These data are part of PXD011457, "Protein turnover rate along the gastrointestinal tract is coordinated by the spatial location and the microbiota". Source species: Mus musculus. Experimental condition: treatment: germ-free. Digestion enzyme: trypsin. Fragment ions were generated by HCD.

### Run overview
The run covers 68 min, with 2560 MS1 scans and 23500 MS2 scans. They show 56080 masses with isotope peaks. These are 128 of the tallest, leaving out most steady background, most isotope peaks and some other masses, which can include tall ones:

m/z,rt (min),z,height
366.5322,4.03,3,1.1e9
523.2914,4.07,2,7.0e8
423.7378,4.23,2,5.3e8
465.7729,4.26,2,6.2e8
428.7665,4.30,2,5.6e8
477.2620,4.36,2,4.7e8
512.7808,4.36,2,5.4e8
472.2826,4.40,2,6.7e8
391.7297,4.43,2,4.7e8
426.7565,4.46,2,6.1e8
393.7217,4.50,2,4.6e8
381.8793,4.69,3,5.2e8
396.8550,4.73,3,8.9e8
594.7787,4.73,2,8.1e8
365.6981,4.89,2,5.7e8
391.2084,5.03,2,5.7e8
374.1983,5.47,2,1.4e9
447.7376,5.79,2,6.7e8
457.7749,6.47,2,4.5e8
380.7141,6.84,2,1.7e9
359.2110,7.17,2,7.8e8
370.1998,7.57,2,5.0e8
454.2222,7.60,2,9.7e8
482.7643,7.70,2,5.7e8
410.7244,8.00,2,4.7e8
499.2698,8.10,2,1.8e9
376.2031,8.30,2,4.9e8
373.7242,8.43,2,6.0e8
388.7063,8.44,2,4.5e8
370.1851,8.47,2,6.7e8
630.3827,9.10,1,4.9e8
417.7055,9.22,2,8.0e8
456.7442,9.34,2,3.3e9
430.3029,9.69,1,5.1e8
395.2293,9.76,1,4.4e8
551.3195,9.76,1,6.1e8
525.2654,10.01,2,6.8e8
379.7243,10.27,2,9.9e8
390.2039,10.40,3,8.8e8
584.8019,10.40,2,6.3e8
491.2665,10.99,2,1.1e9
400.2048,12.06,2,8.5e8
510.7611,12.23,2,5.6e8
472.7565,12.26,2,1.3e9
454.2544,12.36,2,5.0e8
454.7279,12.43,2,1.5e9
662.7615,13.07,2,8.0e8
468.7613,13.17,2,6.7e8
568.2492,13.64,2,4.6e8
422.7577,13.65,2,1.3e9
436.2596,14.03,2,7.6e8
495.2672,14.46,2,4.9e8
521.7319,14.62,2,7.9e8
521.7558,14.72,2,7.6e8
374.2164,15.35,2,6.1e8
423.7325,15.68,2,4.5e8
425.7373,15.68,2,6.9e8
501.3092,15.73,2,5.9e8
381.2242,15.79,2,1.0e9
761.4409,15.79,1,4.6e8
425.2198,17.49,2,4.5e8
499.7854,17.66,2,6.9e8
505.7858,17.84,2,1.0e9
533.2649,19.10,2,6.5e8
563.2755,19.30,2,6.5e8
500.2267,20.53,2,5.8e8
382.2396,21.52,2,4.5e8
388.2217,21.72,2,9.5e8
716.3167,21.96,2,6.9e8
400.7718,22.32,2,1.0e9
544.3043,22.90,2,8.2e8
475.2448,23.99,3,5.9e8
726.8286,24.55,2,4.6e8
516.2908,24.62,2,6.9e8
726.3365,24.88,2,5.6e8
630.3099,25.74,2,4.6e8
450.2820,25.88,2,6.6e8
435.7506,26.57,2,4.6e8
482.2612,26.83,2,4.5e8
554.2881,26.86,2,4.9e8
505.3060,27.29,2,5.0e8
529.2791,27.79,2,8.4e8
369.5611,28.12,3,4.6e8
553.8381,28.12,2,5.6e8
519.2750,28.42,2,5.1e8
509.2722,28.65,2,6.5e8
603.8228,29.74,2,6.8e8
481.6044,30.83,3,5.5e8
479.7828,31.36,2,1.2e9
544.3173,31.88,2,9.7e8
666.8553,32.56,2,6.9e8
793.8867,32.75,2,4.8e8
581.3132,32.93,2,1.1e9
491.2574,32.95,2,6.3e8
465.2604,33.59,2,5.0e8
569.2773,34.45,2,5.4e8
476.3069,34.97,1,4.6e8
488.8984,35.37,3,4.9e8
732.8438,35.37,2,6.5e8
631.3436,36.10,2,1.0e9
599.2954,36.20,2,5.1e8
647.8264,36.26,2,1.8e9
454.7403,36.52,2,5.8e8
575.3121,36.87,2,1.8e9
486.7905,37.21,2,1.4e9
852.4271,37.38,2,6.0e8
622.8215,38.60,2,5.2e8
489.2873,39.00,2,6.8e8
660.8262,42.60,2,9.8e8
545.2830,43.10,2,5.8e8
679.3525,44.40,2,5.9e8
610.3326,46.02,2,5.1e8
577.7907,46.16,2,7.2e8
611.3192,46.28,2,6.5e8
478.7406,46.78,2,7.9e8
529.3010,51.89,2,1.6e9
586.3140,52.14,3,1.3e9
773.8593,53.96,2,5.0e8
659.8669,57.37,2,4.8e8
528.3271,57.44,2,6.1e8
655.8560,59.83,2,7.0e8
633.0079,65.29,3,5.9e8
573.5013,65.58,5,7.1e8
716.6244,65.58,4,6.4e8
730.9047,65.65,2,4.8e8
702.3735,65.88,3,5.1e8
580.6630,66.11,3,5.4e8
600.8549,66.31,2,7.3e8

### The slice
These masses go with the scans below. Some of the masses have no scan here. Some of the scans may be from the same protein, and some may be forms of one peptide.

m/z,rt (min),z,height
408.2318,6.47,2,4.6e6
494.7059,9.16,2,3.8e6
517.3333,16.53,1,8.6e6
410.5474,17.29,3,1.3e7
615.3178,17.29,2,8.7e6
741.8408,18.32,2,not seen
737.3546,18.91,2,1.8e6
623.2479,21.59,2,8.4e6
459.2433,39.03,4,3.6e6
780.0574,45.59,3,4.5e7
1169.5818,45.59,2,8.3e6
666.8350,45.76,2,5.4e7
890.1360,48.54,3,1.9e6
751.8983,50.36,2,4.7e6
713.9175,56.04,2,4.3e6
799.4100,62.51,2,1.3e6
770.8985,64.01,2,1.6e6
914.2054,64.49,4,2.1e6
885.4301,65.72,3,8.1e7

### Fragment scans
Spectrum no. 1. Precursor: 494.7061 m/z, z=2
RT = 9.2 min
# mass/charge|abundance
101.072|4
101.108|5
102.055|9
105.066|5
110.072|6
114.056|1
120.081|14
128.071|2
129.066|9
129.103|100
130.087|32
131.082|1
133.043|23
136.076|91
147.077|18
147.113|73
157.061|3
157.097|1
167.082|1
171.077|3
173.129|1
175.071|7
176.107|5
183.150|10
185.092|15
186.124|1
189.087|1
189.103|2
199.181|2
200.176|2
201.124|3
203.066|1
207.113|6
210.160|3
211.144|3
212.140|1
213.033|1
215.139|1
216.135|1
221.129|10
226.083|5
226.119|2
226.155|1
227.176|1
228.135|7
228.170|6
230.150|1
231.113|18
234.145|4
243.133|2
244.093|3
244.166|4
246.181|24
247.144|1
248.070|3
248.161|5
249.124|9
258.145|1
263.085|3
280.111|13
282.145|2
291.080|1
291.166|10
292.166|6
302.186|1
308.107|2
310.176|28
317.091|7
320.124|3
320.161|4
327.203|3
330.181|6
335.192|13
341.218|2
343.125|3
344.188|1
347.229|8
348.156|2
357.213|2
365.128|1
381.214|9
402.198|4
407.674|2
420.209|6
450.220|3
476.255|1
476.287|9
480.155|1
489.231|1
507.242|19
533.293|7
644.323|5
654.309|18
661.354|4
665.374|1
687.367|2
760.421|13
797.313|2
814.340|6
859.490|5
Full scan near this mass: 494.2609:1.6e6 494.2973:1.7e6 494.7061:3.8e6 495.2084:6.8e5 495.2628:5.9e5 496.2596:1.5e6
Best hit: SSC[+57.0215]FGDSTK (99%)
Matched peaks: imm K at 101.108, imm F at 120.081, y(1)-H2O at 129.103, y(1)-NH3 at 130.087, imm C(cam) at 133.043, a(2) at 147.077, y(1) at 147.113, b(2)-H2O at 157.061, b(2) at 175.071, y(2)-H2O at 230.150, y(2) at 248.161, b(3)-H2O at 317.091, internal FGD at 320.124, y(3) at 335.192, internal C[+57.0215]FG at 365.128, y(7)++ at 407.674, y(4) at 450.220, internal C[+57.0215]FGD at 480.155, y(5)-H2O at 489.231, y(5) at 507.242, y(6) at 654.309, y(7)-NH3 at 797.313, y(7) at 814.340

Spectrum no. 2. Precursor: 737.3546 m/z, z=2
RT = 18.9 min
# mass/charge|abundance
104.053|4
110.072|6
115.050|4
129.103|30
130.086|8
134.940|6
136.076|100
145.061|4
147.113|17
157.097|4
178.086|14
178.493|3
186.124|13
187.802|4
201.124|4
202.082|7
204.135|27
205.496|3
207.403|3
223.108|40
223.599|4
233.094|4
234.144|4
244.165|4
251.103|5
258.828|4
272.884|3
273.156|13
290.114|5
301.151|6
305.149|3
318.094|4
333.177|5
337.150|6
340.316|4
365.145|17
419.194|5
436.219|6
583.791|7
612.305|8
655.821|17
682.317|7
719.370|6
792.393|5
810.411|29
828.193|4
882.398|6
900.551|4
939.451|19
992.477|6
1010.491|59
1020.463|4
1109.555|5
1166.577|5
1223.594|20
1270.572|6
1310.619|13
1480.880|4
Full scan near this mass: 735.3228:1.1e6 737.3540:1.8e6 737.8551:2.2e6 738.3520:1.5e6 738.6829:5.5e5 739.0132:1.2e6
Best hit: YSGGVAEYRASEGK (99%)
Matched peaks: internal GG at 115.050, y(1)-H2O at 129.103, y(1)-NH3 at 130.086, imm Y at 136.076, internal SG at 145.061, y(1) at 147.113, internal GV at 157.097, y(2)-H2O at 186.124, internal SGG at 202.082, y(2) at 204.135, a(2) at 223.108, b(2)-H2O at 233.094, b(2) at 251.103, b(3)-H2O at 290.114, internal SGGV at 301.151, y(3) at 333.177, a(4) at 337.150, b(4) at 365.145, y(11)++ at 583.791, y(12)++ at 612.305, y(13)++ at 655.821, y(7)-H2O at 792.393, y(7) at 810.411, y(8) at 939.451, y(9)-H2O at 992.477, y(9) at 1010.491, y(10) at 1109.555, y(11) at 1166.577, y(12) at 1223.594, b(12) at 1270.572

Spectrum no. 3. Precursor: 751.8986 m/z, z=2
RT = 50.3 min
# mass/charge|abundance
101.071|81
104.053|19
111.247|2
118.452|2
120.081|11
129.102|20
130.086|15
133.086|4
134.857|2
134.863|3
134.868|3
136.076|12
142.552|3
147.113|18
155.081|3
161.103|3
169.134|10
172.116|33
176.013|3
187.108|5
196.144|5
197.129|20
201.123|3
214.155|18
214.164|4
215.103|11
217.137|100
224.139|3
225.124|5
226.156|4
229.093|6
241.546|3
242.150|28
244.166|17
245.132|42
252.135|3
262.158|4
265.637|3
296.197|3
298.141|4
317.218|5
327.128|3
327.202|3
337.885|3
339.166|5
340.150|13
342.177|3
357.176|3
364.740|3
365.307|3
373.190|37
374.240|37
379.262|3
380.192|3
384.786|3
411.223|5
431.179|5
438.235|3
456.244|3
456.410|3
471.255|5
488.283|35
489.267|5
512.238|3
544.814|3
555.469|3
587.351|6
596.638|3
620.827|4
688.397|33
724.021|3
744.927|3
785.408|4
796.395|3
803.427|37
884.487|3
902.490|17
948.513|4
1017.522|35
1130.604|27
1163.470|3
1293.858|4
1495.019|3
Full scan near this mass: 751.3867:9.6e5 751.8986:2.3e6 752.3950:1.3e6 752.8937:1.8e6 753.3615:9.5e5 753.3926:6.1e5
Best hit: MLQIDVDTVNGGLK (99%)
Matched peaks: imm Q at 101.071, imm M at 104.053, y(1)-H2O at 129.102, y(1)-NH3 at 130.086, y(1) at 147.113, internal DV-CO at 187.108, internal TV at 201.123, internal LQ-CO at 214.155, internal DV at 215.103, a(2) at 217.137, internal NGG at 229.093, internal LQ at 242.150, b(2) at 245.132, y(3) at 317.218, internal NGGL at 342.177, internal QID at 357.176, b(3) at 373.190, y(4) at 374.240, internal DVDT at 431.179, internal QIDV at 456.244, y(5)-NH3 at 471.255, y(5) at 488.283, y(6) at 587.351, y(12)-H2O++ at 620.827, y(7) at 688.397, y(8)-H2O at 785.408, y(8) at 803.427, y(9)-H2O at 884.487, y(9) at 902.490, y(10) at 1017.522, y(11) at 1130.604

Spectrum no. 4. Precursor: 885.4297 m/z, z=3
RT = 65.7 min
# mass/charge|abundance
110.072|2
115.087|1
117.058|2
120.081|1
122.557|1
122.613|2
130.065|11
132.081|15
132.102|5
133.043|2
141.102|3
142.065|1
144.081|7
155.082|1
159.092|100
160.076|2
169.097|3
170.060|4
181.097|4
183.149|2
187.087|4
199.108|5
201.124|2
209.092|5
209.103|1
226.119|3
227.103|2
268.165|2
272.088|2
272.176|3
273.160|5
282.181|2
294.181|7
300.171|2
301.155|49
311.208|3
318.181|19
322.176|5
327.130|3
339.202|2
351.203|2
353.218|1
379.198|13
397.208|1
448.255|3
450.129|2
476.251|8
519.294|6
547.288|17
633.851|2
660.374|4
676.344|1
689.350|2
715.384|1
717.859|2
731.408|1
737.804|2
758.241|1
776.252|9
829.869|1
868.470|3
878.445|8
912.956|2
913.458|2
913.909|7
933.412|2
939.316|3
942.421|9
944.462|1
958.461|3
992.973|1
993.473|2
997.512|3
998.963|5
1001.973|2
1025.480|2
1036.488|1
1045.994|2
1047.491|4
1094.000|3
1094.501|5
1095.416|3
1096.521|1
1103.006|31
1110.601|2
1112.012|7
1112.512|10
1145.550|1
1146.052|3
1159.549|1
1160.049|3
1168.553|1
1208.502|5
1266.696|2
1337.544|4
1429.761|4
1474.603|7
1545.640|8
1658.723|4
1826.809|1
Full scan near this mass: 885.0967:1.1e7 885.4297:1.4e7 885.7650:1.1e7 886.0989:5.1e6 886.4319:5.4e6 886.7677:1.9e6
Best hit: EPLGPALAHELRYPGGDC[+57.0215]SSDIWI picked at isotope +1 (60%)
Matched peaks: imm H at 110.072, y(1) at 132.102, imm C(cam) at 133.043, internal PA-CO at 141.102, internal GP at 155.082, imm W at 159.092, internal PA at 169.097, a(2) at 199.108, b(2)-H2O at 209.092, internal AH at 209.103, internal GPA at 226.119, b(2) at 227.103, internal PLG at 268.165, internal PAL at 282.181, y(2)-H2O at 300.171, y(2) at 318.181, b(3)-H2O at 322.176, internal PGGD at 327.130, internal LGPA at 339.202, internal PALA at 353.218, b(4)-H2O at 379.198, b(4) at 397.208, internal DC[+57.0215]SS at 450.129, b(5)-H2O at 476.251, b(6)-H2O at 547.288, b(12)-H2O++ at 633.851, b(7)-H2O at 660.374, b(13)-H2O++ at 715.384, b(8)-H2O at 731.408, b(9)-H2O at 868.470, b(17)-H2O++ at 878.445, b(18)-H2O++ at 958.461, b(10)-H2O at 997.512, b(19)-H2O++ at 1001.973, y(18)-NH3++ at 1036.488, b(20)-NH3++ at 1045.994, b(21)-H2O++ at 1103.006, b(11)-H2O at 1110.601, b(21)++ at 1112.012, b(21)++ 13C at 1112.512, b(22)-H2O++ at 1159.549, b(22)-NH3++ at 1160.049, b(22)++ at 1168.553, b(12)-H2O at 1266.696, b(13)-H2O at 1429.761

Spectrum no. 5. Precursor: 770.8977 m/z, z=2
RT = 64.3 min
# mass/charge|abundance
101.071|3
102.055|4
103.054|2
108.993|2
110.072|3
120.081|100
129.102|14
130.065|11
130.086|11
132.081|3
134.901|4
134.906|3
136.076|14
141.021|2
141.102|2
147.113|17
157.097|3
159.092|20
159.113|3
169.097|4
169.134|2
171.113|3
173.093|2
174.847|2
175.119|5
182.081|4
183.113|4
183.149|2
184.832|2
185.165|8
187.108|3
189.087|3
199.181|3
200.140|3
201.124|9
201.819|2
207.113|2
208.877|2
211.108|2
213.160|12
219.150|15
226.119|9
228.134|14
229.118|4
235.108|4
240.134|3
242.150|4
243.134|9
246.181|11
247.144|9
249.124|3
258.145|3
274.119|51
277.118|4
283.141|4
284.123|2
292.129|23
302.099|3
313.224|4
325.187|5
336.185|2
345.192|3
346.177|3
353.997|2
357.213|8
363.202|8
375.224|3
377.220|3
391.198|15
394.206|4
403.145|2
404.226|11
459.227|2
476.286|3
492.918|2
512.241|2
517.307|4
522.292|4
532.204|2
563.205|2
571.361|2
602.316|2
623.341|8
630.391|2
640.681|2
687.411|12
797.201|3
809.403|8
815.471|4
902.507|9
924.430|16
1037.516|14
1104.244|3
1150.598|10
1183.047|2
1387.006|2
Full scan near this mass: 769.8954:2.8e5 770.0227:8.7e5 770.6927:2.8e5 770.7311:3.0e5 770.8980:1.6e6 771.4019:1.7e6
Best hit: GSFVLLDGETFEVK (99%)
Matched peaks: imm E at 102.055, imm F at 120.081, y(1)-H2O at 129.102, y(1)-NH3 at 130.086, y(1) at 147.113, internal VL-CO at 185.165, internal LD-CO at 201.124, internal SF-CO at 207.113, internal VL at 213.160, internal FV-CO at 219.150, internal LD at 229.118, internal SF at 235.108, y(2) at 246.181, internal FV at 247.144, internal TF at 249.124, b(3)-H2O at 274.119, internal FE at 277.118, b(3) at 292.129, internal DGE at 302.099, y(3)-H2O at 357.213, a(4) at 363.202, y(3) at 375.224, b(4) at 391.198, internal DGET at 403.145, y(4) at 522.292, y(5) at 623.341, y(7) at 809.403, y(8) at 924.430, y(9) at 1037.516, y(10) at 1150.598

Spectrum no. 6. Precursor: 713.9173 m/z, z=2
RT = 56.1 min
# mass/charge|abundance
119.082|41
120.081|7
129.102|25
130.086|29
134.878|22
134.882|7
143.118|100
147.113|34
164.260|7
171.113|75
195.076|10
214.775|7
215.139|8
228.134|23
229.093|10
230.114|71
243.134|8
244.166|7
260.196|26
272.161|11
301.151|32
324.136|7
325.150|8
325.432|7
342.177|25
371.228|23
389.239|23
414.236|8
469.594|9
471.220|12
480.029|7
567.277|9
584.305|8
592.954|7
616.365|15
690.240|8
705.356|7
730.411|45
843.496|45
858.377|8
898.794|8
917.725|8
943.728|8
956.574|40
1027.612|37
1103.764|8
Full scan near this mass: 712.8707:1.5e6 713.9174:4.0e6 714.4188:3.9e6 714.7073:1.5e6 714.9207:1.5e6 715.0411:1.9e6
Best hit: AVTQALLNNLEIK (99%)
Matched peaks: y(1)-H2O at 129.102, y(1)-NH3 at 130.086, a(2) at 143.118, y(1) at 147.113, b(2) at 171.113, internal LE-CO at 215.139, internal LN at 228.134, internal NN at 229.093, internal TQ at 230.114, internal LE at 243.134, a(3) at 244.166, y(2) at 260.196, b(3) at 272.161, internal TQA at 301.151, internal LNN at 342.177, y(3)-H2O at 371.228, y(3) at 389.239, internal TQAL at 414.236, internal NNLE at 471.220, y(5) at 616.365, y(6) at 730.411, y(7) at 843.496, y(8) at 956.574, y(9) at 1027.612

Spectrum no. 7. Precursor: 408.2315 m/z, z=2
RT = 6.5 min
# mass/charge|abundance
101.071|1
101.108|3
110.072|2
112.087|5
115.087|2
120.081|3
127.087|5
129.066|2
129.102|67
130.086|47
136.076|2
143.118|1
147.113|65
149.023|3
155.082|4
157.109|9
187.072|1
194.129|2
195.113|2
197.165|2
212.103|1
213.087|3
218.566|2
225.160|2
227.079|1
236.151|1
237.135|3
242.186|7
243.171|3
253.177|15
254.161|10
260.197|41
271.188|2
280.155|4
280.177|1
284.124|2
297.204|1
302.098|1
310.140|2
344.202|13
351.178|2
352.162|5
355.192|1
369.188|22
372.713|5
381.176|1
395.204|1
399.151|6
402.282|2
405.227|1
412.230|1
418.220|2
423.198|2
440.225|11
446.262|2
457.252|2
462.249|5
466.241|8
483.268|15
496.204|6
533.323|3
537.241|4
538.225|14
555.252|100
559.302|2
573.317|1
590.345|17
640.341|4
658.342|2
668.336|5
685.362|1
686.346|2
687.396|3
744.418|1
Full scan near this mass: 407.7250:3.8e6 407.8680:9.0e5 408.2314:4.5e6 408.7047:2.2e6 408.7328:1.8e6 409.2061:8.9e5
Best hit: AGPGMVRK (99%)
Matched peaks: a(2) at 101.071, imm K at 101.108, imm R-NH3 at 112.087, b(2) at 129.066, y(1)-H2O at 129.102, y(1)-NH3 at 130.086, y(1) at 147.113, internal GPG at 212.103, y(6)++ at 344.202, y(7)++ at 372.713, y(3) at 402.282, y(4) at 533.323, y(5)-NH3 at 573.317, y(5) at 590.345, y(6) at 687.396, y(7) at 744.418

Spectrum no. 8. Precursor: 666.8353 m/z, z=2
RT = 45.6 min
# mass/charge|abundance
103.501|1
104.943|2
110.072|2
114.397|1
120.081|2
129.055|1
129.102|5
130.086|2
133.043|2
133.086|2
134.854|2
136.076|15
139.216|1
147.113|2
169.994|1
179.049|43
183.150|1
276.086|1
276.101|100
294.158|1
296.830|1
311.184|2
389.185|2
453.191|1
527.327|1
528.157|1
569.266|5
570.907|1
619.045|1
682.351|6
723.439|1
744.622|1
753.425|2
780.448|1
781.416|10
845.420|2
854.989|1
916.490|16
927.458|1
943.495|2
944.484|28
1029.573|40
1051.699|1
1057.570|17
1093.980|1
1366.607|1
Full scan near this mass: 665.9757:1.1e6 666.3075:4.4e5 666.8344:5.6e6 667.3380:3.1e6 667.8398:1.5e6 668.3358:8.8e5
Best hit: GPREEIVYLPC[+57.0215] (99%)
Matched peaks: imm C(cam) at 133.043, imm Y at 136.076, y(1) at 179.049, y(2) at 276.101, b(3)-NH3 at 294.158, b(3) at 311.184, y(3) at 389.185, b(5) at 569.266, b(6) at 682.351, a(7) at 753.425, b(7) at 781.416, a(8) at 916.490, b(8)-NH3 at 927.458, b(8) at 944.484, a(9) at 1029.573, b(9) at 1057.570

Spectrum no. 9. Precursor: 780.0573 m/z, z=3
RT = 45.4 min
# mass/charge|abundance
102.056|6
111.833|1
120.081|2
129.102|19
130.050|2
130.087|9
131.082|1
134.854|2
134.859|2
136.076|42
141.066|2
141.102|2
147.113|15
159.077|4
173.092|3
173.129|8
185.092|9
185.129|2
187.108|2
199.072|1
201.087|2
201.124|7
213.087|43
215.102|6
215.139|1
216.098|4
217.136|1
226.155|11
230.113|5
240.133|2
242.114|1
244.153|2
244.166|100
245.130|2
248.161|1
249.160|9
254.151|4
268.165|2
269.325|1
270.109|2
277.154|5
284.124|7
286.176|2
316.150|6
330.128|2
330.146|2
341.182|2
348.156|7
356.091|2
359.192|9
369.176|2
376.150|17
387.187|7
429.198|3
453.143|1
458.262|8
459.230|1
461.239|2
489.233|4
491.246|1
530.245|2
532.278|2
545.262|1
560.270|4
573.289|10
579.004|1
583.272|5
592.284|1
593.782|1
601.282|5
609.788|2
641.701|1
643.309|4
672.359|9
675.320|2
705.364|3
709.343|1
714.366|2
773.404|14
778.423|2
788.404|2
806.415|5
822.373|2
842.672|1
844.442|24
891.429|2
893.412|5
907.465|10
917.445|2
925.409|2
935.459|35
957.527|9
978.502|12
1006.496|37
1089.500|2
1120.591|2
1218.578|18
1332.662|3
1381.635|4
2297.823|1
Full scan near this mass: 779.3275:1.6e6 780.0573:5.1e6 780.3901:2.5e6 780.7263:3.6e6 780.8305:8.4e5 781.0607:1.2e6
Best hit: IYRNTGTEAPDYLATVDVDPK (99%)
Matched peaks: imm E at 102.056, y(1)-H2O at 129.102, y(1)-NH3 at 130.087, internal TG-CO at 131.082, imm Y at 136.076, internal TG-H2O at 141.066, y(1) at 147.113, internal TG at 159.077, internal AT at 173.092, internal TV-CO at 173.129, internal PD-CO at 185.092, internal LA at 185.129, internal VD-CO at 187.108, internal EA at 201.087, internal TV at 201.124, internal PD at 213.087, internal VD at 215.102, internal NT at 216.098, y(2)-H2O at 226.155, y(2) at 244.166, a(2) at 249.160, internal LAT-H2O at 268.165, b(2) at 277.154, internal APD at 284.124, internal LAT at 286.176, internal TVD at 316.150, internal DVD at 330.128, y(3)-H2O at 341.182, y(3) at 359.192, internal PDY at 376.150, internal ATVD at 387.187, internal VDVD at 429.198, y(4) at 458.262, b(8)-H2O++ at 459.230, internal PDYL at 489.233, internal PDYLA at 560.270, y(5) at 573.289, b(11)-NH3++ at 601.282, b(11)++ at 609.788, y(6) at 672.359, b(6) at 705.364, y(7) at 773.404, a(7) at 778.423, b(7)-H2O at 788.404, b(7) at 806.415, y(8) at 844.442, a(8) at 907.465, b(8)-H2O at 917.445, b(8) at 935.459, y(9) at 957.527, a(9) at 978.502, b(9) at 1006.496, y(10) at 1120.591, b(11) at 1218.578, y(12) at 1332.662, b(12) at 1381.635

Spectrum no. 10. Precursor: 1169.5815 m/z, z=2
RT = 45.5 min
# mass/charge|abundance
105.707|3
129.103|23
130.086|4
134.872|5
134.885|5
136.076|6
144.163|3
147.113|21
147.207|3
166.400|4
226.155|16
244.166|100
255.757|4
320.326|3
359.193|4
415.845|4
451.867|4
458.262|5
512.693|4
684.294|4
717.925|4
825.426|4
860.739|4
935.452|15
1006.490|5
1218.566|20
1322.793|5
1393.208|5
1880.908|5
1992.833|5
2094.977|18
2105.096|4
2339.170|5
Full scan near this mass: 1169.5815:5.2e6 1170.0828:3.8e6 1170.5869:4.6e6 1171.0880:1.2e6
The same neutral mass as scan 9, at another charge and at about the same time. The peaks in common include that scan's b(8), b(9), b(11), y(1), y(2), y(3) and y(4).
Best hit: IYRNTGTEAPDYLATVDVDPK (90%)
Matched peaks: y(1)-H2O at 129.103, y(1)-NH3 at 130.086, imm Y at 136.076, y(1) at 147.113, y(2)-H2O at 226.155, y(2) at 244.166, y(3) at 359.193, y(4) at 458.262, b(8) at 935.452, b(9) at 1006.490, b(11) at 1218.566, b(17) at 1880.908, b(19) at 2094.977

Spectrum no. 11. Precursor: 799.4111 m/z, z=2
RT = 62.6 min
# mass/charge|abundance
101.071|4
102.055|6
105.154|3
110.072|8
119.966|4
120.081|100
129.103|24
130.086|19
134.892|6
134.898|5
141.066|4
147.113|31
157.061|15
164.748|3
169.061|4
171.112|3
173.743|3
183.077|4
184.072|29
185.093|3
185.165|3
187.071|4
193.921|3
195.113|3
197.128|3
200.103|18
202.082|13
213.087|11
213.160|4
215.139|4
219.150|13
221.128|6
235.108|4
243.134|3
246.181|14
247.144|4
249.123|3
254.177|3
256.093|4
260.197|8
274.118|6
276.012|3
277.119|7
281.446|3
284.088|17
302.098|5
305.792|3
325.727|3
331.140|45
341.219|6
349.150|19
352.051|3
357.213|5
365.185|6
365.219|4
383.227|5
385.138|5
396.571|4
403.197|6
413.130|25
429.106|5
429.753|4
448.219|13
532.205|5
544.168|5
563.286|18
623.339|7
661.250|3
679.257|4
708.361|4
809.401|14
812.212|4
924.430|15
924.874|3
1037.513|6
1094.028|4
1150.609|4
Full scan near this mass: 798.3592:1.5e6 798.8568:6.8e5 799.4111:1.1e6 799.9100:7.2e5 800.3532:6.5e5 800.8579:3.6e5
Compared with scan 5, this peptide measures about 57.03 Da heavier. Shared peaks include scan 5's y(1), y(2), y(5), y(7), y(8) and y(9). Moved by the same mass: scan 5's b(3) to 349.150, b(4) to 448.219.
Best hit: [+57.0215]-GSFVLLDGETFEVK (75%)
Matched peaks: imm E at 102.055, imm F at 120.081, y(1)-H2O at 129.103, y(1)-NH3 at 130.086, y(1) at 147.113, internal GE-H2O at 169.061, b(2)-H2O at 184.072, internal VL-CO at 185.165, internal GE at 187.071, b(2) at 202.082, internal VL at 213.160, internal FV-CO at 219.150, internal TF-CO at 221.128, internal SF at 235.108, y(2) at 246.181, internal FV at 247.144, internal TF at 249.123, internal FE at 277.119, internal DGE-H2O at 284.088, internal DGE at 302.098, b(3)-H2O at 331.140, b(3) at 349.150, y(3)-H2O at 357.213, b(4) at 448.219, y(5) at 623.339, y(7) at 809.401, y(8) at 924.430, y(9) at 1037.513

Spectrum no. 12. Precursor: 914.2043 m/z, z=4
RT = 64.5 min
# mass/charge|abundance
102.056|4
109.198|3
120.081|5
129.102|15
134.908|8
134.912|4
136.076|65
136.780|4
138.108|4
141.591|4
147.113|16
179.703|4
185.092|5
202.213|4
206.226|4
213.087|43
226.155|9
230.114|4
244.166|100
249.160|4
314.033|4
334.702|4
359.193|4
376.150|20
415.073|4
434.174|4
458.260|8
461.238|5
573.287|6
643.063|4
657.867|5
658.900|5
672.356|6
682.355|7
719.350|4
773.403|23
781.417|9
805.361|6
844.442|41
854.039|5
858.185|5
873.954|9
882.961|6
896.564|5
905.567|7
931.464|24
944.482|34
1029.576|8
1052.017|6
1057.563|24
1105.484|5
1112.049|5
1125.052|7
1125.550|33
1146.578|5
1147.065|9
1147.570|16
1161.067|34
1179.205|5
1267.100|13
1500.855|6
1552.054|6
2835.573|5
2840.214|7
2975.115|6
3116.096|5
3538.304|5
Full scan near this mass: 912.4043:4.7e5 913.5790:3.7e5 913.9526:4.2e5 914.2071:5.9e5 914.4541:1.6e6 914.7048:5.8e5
Best hit: GPREEIVYLPC[+57.0215]IYRN[+0.9840]TGTEAPDYLATVDVDPK picked at isotope +1 (90%)
Matched peaks: imm E at 102.056, y(1)-H2O at 129.102, imm Y at 136.076, y(1) at 147.113, internal PD-CO at 185.092, internal PD at 213.087, y(2)-H2O at 226.155, y(2) at 244.166, y(3) at 359.193, internal PDY at 376.150, y(4) at 458.260, y(5) at 573.287, y(6) at 672.356, b(6) at 682.355, y(7) at 773.403, b(7) at 781.417, internal PC[+57.0215]IYRN[+0.9840] at 805.361, y(8) at 844.442, b(14)++ at 873.954, b(15)++ at 931.464, b(8) at 944.482, a(9) at 1029.576, b(18)-H2O++ at 1052.017, b(9) at 1057.563, b(19)++ at 1125.550, b(20)++ at 1161.067, b(22)++ at 1267.100

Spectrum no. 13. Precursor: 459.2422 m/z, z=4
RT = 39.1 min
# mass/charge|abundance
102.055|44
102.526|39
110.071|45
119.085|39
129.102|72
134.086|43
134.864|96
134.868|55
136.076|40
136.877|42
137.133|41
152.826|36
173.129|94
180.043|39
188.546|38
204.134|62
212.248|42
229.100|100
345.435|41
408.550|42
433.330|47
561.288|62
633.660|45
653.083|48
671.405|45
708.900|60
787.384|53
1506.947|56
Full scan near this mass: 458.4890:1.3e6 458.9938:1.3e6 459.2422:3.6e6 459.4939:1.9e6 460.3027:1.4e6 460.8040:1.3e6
Best hit: not identified

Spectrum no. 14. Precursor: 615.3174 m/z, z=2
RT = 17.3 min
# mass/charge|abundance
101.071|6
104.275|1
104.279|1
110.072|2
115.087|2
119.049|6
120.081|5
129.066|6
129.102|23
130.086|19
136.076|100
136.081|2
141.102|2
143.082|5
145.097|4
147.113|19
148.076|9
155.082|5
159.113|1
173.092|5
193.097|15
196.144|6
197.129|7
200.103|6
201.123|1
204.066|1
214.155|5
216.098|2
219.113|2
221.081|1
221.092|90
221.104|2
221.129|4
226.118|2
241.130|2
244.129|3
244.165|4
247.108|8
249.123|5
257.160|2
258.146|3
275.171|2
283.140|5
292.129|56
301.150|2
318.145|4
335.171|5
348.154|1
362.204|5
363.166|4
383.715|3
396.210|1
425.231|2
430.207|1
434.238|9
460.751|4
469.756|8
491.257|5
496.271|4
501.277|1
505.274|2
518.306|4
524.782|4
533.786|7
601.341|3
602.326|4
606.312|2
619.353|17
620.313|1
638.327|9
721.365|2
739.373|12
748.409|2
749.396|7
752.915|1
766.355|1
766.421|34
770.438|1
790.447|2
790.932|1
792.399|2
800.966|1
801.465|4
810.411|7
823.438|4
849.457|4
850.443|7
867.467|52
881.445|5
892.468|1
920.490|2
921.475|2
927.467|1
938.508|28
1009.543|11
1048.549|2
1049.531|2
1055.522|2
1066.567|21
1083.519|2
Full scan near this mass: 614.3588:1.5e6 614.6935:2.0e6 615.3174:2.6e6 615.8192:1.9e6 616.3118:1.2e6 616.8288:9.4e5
Best hit: YGAATFTRSQK (99%)
Matched peaks: imm Q at 101.071, internal AA-CO at 115.087, imm F at 120.081, internal GA at 129.066, y(1)-H2O at 129.102, y(1)-NH3 at 130.086, imm Y at 136.076, internal AA at 143.082, internal AT-CO at 145.097, y(1) at 147.113, internal AT-H2O at 155.082, internal AT at 173.092, a(2) at 193.097, internal GAA at 200.103, internal SQ at 216.098, b(2) at 221.092, internal TF-CO at 221.129, internal AAT-H2O at 226.118, internal AAT at 244.129, internal TF at 249.123, y(2)-H2O at 257.160, y(2)-NH3 at 258.146, y(2) at 275.171, b(3) at 292.129, internal GAAT at 301.150, a(4) at 335.171, y(3) at 362.204, b(4) at 363.166, y(6)++ at 383.715, y(7)-H2O++ at 425.231, y(7)++ at 434.238, y(8)-H2O++ at 460.751, y(8)++ at 469.756, y(9)-H2O++ at 496.271, y(4)-NH3 at 501.277, y(9)++ at 505.274, y(4) at 518.306, y(10)-H2O++ at 524.782, y(10)++ at 533.786, y(5)-H2O at 601.341, y(5)-NH3 at 602.326, p-H2O++ at 606.312, y(5) at 619.353, y(6)-H2O at 748.409, y(6)-NH3 at 749.396, y(6) at 766.421, y(7)-H2O at 849.457, y(7)-NH3 at 850.443, y(7) at 867.467, y(8)-H2O at 920.490, y(8)-NH3 at 921.475, y(8) at 938.508, y(9) at 1009.543, y(10)-H2O at 1048.549, y(10)-NH3 at 1049.531, a(10) at 1055.522, y(10) at 1066.567, b(10) at 1083.519

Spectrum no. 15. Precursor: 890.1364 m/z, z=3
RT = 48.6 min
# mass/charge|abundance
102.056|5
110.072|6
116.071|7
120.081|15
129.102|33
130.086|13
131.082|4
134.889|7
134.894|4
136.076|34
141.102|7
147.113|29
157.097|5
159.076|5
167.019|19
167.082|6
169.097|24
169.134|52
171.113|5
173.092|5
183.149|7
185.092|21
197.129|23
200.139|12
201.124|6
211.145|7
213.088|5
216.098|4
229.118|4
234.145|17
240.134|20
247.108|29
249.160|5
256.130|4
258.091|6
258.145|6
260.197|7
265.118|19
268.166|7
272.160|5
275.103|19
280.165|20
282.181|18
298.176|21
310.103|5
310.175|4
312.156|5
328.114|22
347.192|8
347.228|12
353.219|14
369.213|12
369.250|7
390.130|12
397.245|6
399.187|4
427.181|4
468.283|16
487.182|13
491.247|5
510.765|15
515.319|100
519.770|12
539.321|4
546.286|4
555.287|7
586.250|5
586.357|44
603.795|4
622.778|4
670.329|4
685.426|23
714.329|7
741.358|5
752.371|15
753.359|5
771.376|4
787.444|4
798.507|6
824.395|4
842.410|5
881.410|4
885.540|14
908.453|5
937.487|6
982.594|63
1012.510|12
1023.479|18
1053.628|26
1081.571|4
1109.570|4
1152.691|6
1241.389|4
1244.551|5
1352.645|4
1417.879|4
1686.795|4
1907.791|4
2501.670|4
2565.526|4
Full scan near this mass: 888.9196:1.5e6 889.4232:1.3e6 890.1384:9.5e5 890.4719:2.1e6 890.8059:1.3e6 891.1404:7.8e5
Best hit: EYDPVAARQGQETAVAPSLVAPALSK (90%)
Matched peaks: a(1) at 102.056, y(1)-H2O at 129.102, y(1)-NH3 at 130.086, imm Y at 136.076, internal AP-CO at 141.102, y(1) at 147.113, internal PS-CO at 157.097, internal PS-H2O at 167.082, internal AP at 169.097, internal PV-CO at 169.134, internal VA at 171.113, internal TA at 173.092, internal PS at 185.092, internal PV at 197.129, y(4)-NH3++ at 201.124, internal DP at 213.088, y(2) at 234.145, internal APA at 240.134, y(5)-H2O++ at 249.160, internal APS at 256.130, a(2) at 265.118, internal PVA at 268.166, internal TAV at 272.160, b(2)-H2O at 275.103, internal PSL-H2O at 280.165, internal PAL at 282.181, internal PSL at 298.176, internal DPV at 312.156, y(3) at 347.228, internal APAL at 353.219, internal APSL at 369.213, b(3)-H2O at 390.130, internal PSLV at 397.245, internal PSLVA at 468.283, b(4)-H2O at 487.182, y(5) at 515.319, b(5)-H2O at 586.250, y(6) at 586.357, y(7) at 685.426, b(13)-H2O++ at 714.329, y(8) at 798.507, y(9) at 885.540, y(10) at 982.594, y(11) at 1053.628, y(12) at 1152.691, b(16) at 1686.795

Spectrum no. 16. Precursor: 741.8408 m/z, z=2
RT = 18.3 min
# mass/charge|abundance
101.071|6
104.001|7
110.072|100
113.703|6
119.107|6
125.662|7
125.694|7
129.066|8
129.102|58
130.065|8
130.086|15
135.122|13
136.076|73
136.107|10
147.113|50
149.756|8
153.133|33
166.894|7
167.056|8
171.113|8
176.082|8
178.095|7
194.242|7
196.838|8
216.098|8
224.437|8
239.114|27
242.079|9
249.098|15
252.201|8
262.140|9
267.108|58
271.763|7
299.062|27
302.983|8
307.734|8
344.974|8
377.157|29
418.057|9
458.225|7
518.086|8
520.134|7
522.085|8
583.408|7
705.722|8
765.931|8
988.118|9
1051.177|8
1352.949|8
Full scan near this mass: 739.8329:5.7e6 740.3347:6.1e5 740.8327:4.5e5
Best hit: unassigned

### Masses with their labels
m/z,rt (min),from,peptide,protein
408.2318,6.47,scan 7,AGPGMVRK,Mapre1
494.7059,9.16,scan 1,SSC[+57.0215]FGDSTK,Selenbp1 (or a close relative)
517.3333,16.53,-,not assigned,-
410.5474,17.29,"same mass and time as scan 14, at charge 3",YGAATFTRSQK,Pzp
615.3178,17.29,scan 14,YGAATFTRSQK,Pzp
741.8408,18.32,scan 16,not assigned,-
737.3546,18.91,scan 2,YSGGVAEYRASEGK,Gmpr2
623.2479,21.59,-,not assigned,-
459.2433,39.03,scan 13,not assigned,-
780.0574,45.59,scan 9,IYRNTGTEAPDYLATVDVDPK,Selenbp1 (or a close relative)
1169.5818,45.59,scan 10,IYRNTGTEAPDYLATVDVDPK,Selenbp1 (or a close relative)
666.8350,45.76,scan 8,GPREEIVYLPC[+57.0215],Selenbp1 (or a close relative)
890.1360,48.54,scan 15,EYDPVAARQGQETAVAPSLVAPALSK,Mapre1
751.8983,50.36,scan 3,MLQIDVDTVNGGLK,Selenbp1
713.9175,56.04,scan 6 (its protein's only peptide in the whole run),AVTQALLNNLEIK,Gcnt3 (rests on one peptide)
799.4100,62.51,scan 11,[+57.0215]-GSFVLLDGETFEVK (uncertain),"Selenbp1 (or a close relative), if the peptide is right"
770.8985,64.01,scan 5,GSFVLLDGETFEVK,Selenbp1 (or a close relative)
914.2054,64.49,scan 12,GPREEIVYLPC[+57.0215]IYRN[+0.9840]TGTEAPDYLATVDVDPK picked at isotope +1,Selenbp1 (or a close relative)
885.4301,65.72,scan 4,EPLGPALAHELRYPGGDC[+57.0215]SSDIWI picked at isotope +1 (uncertain),"Selenbp1 (or a close relative), if the peptide is right"

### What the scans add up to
- Scans 1, 3, 5, 8, 9, 10 and 12: 6 peptides of Methanethiol oxidase (Selenbp1, P17563). These scans cover residues 21-52, 81-89, 161-174 and 424-437 of its 472 residues. 5 of the peptides could also come from a close relative. Scans 4 and 11 may belong here too.
- Scans 7 and 15: 2 peptides of Microtubule-associated protein RP/EB family member 1 (Mapre1, Q61166). These scans cover residues 123-148 and 175-182 of its 268 residues.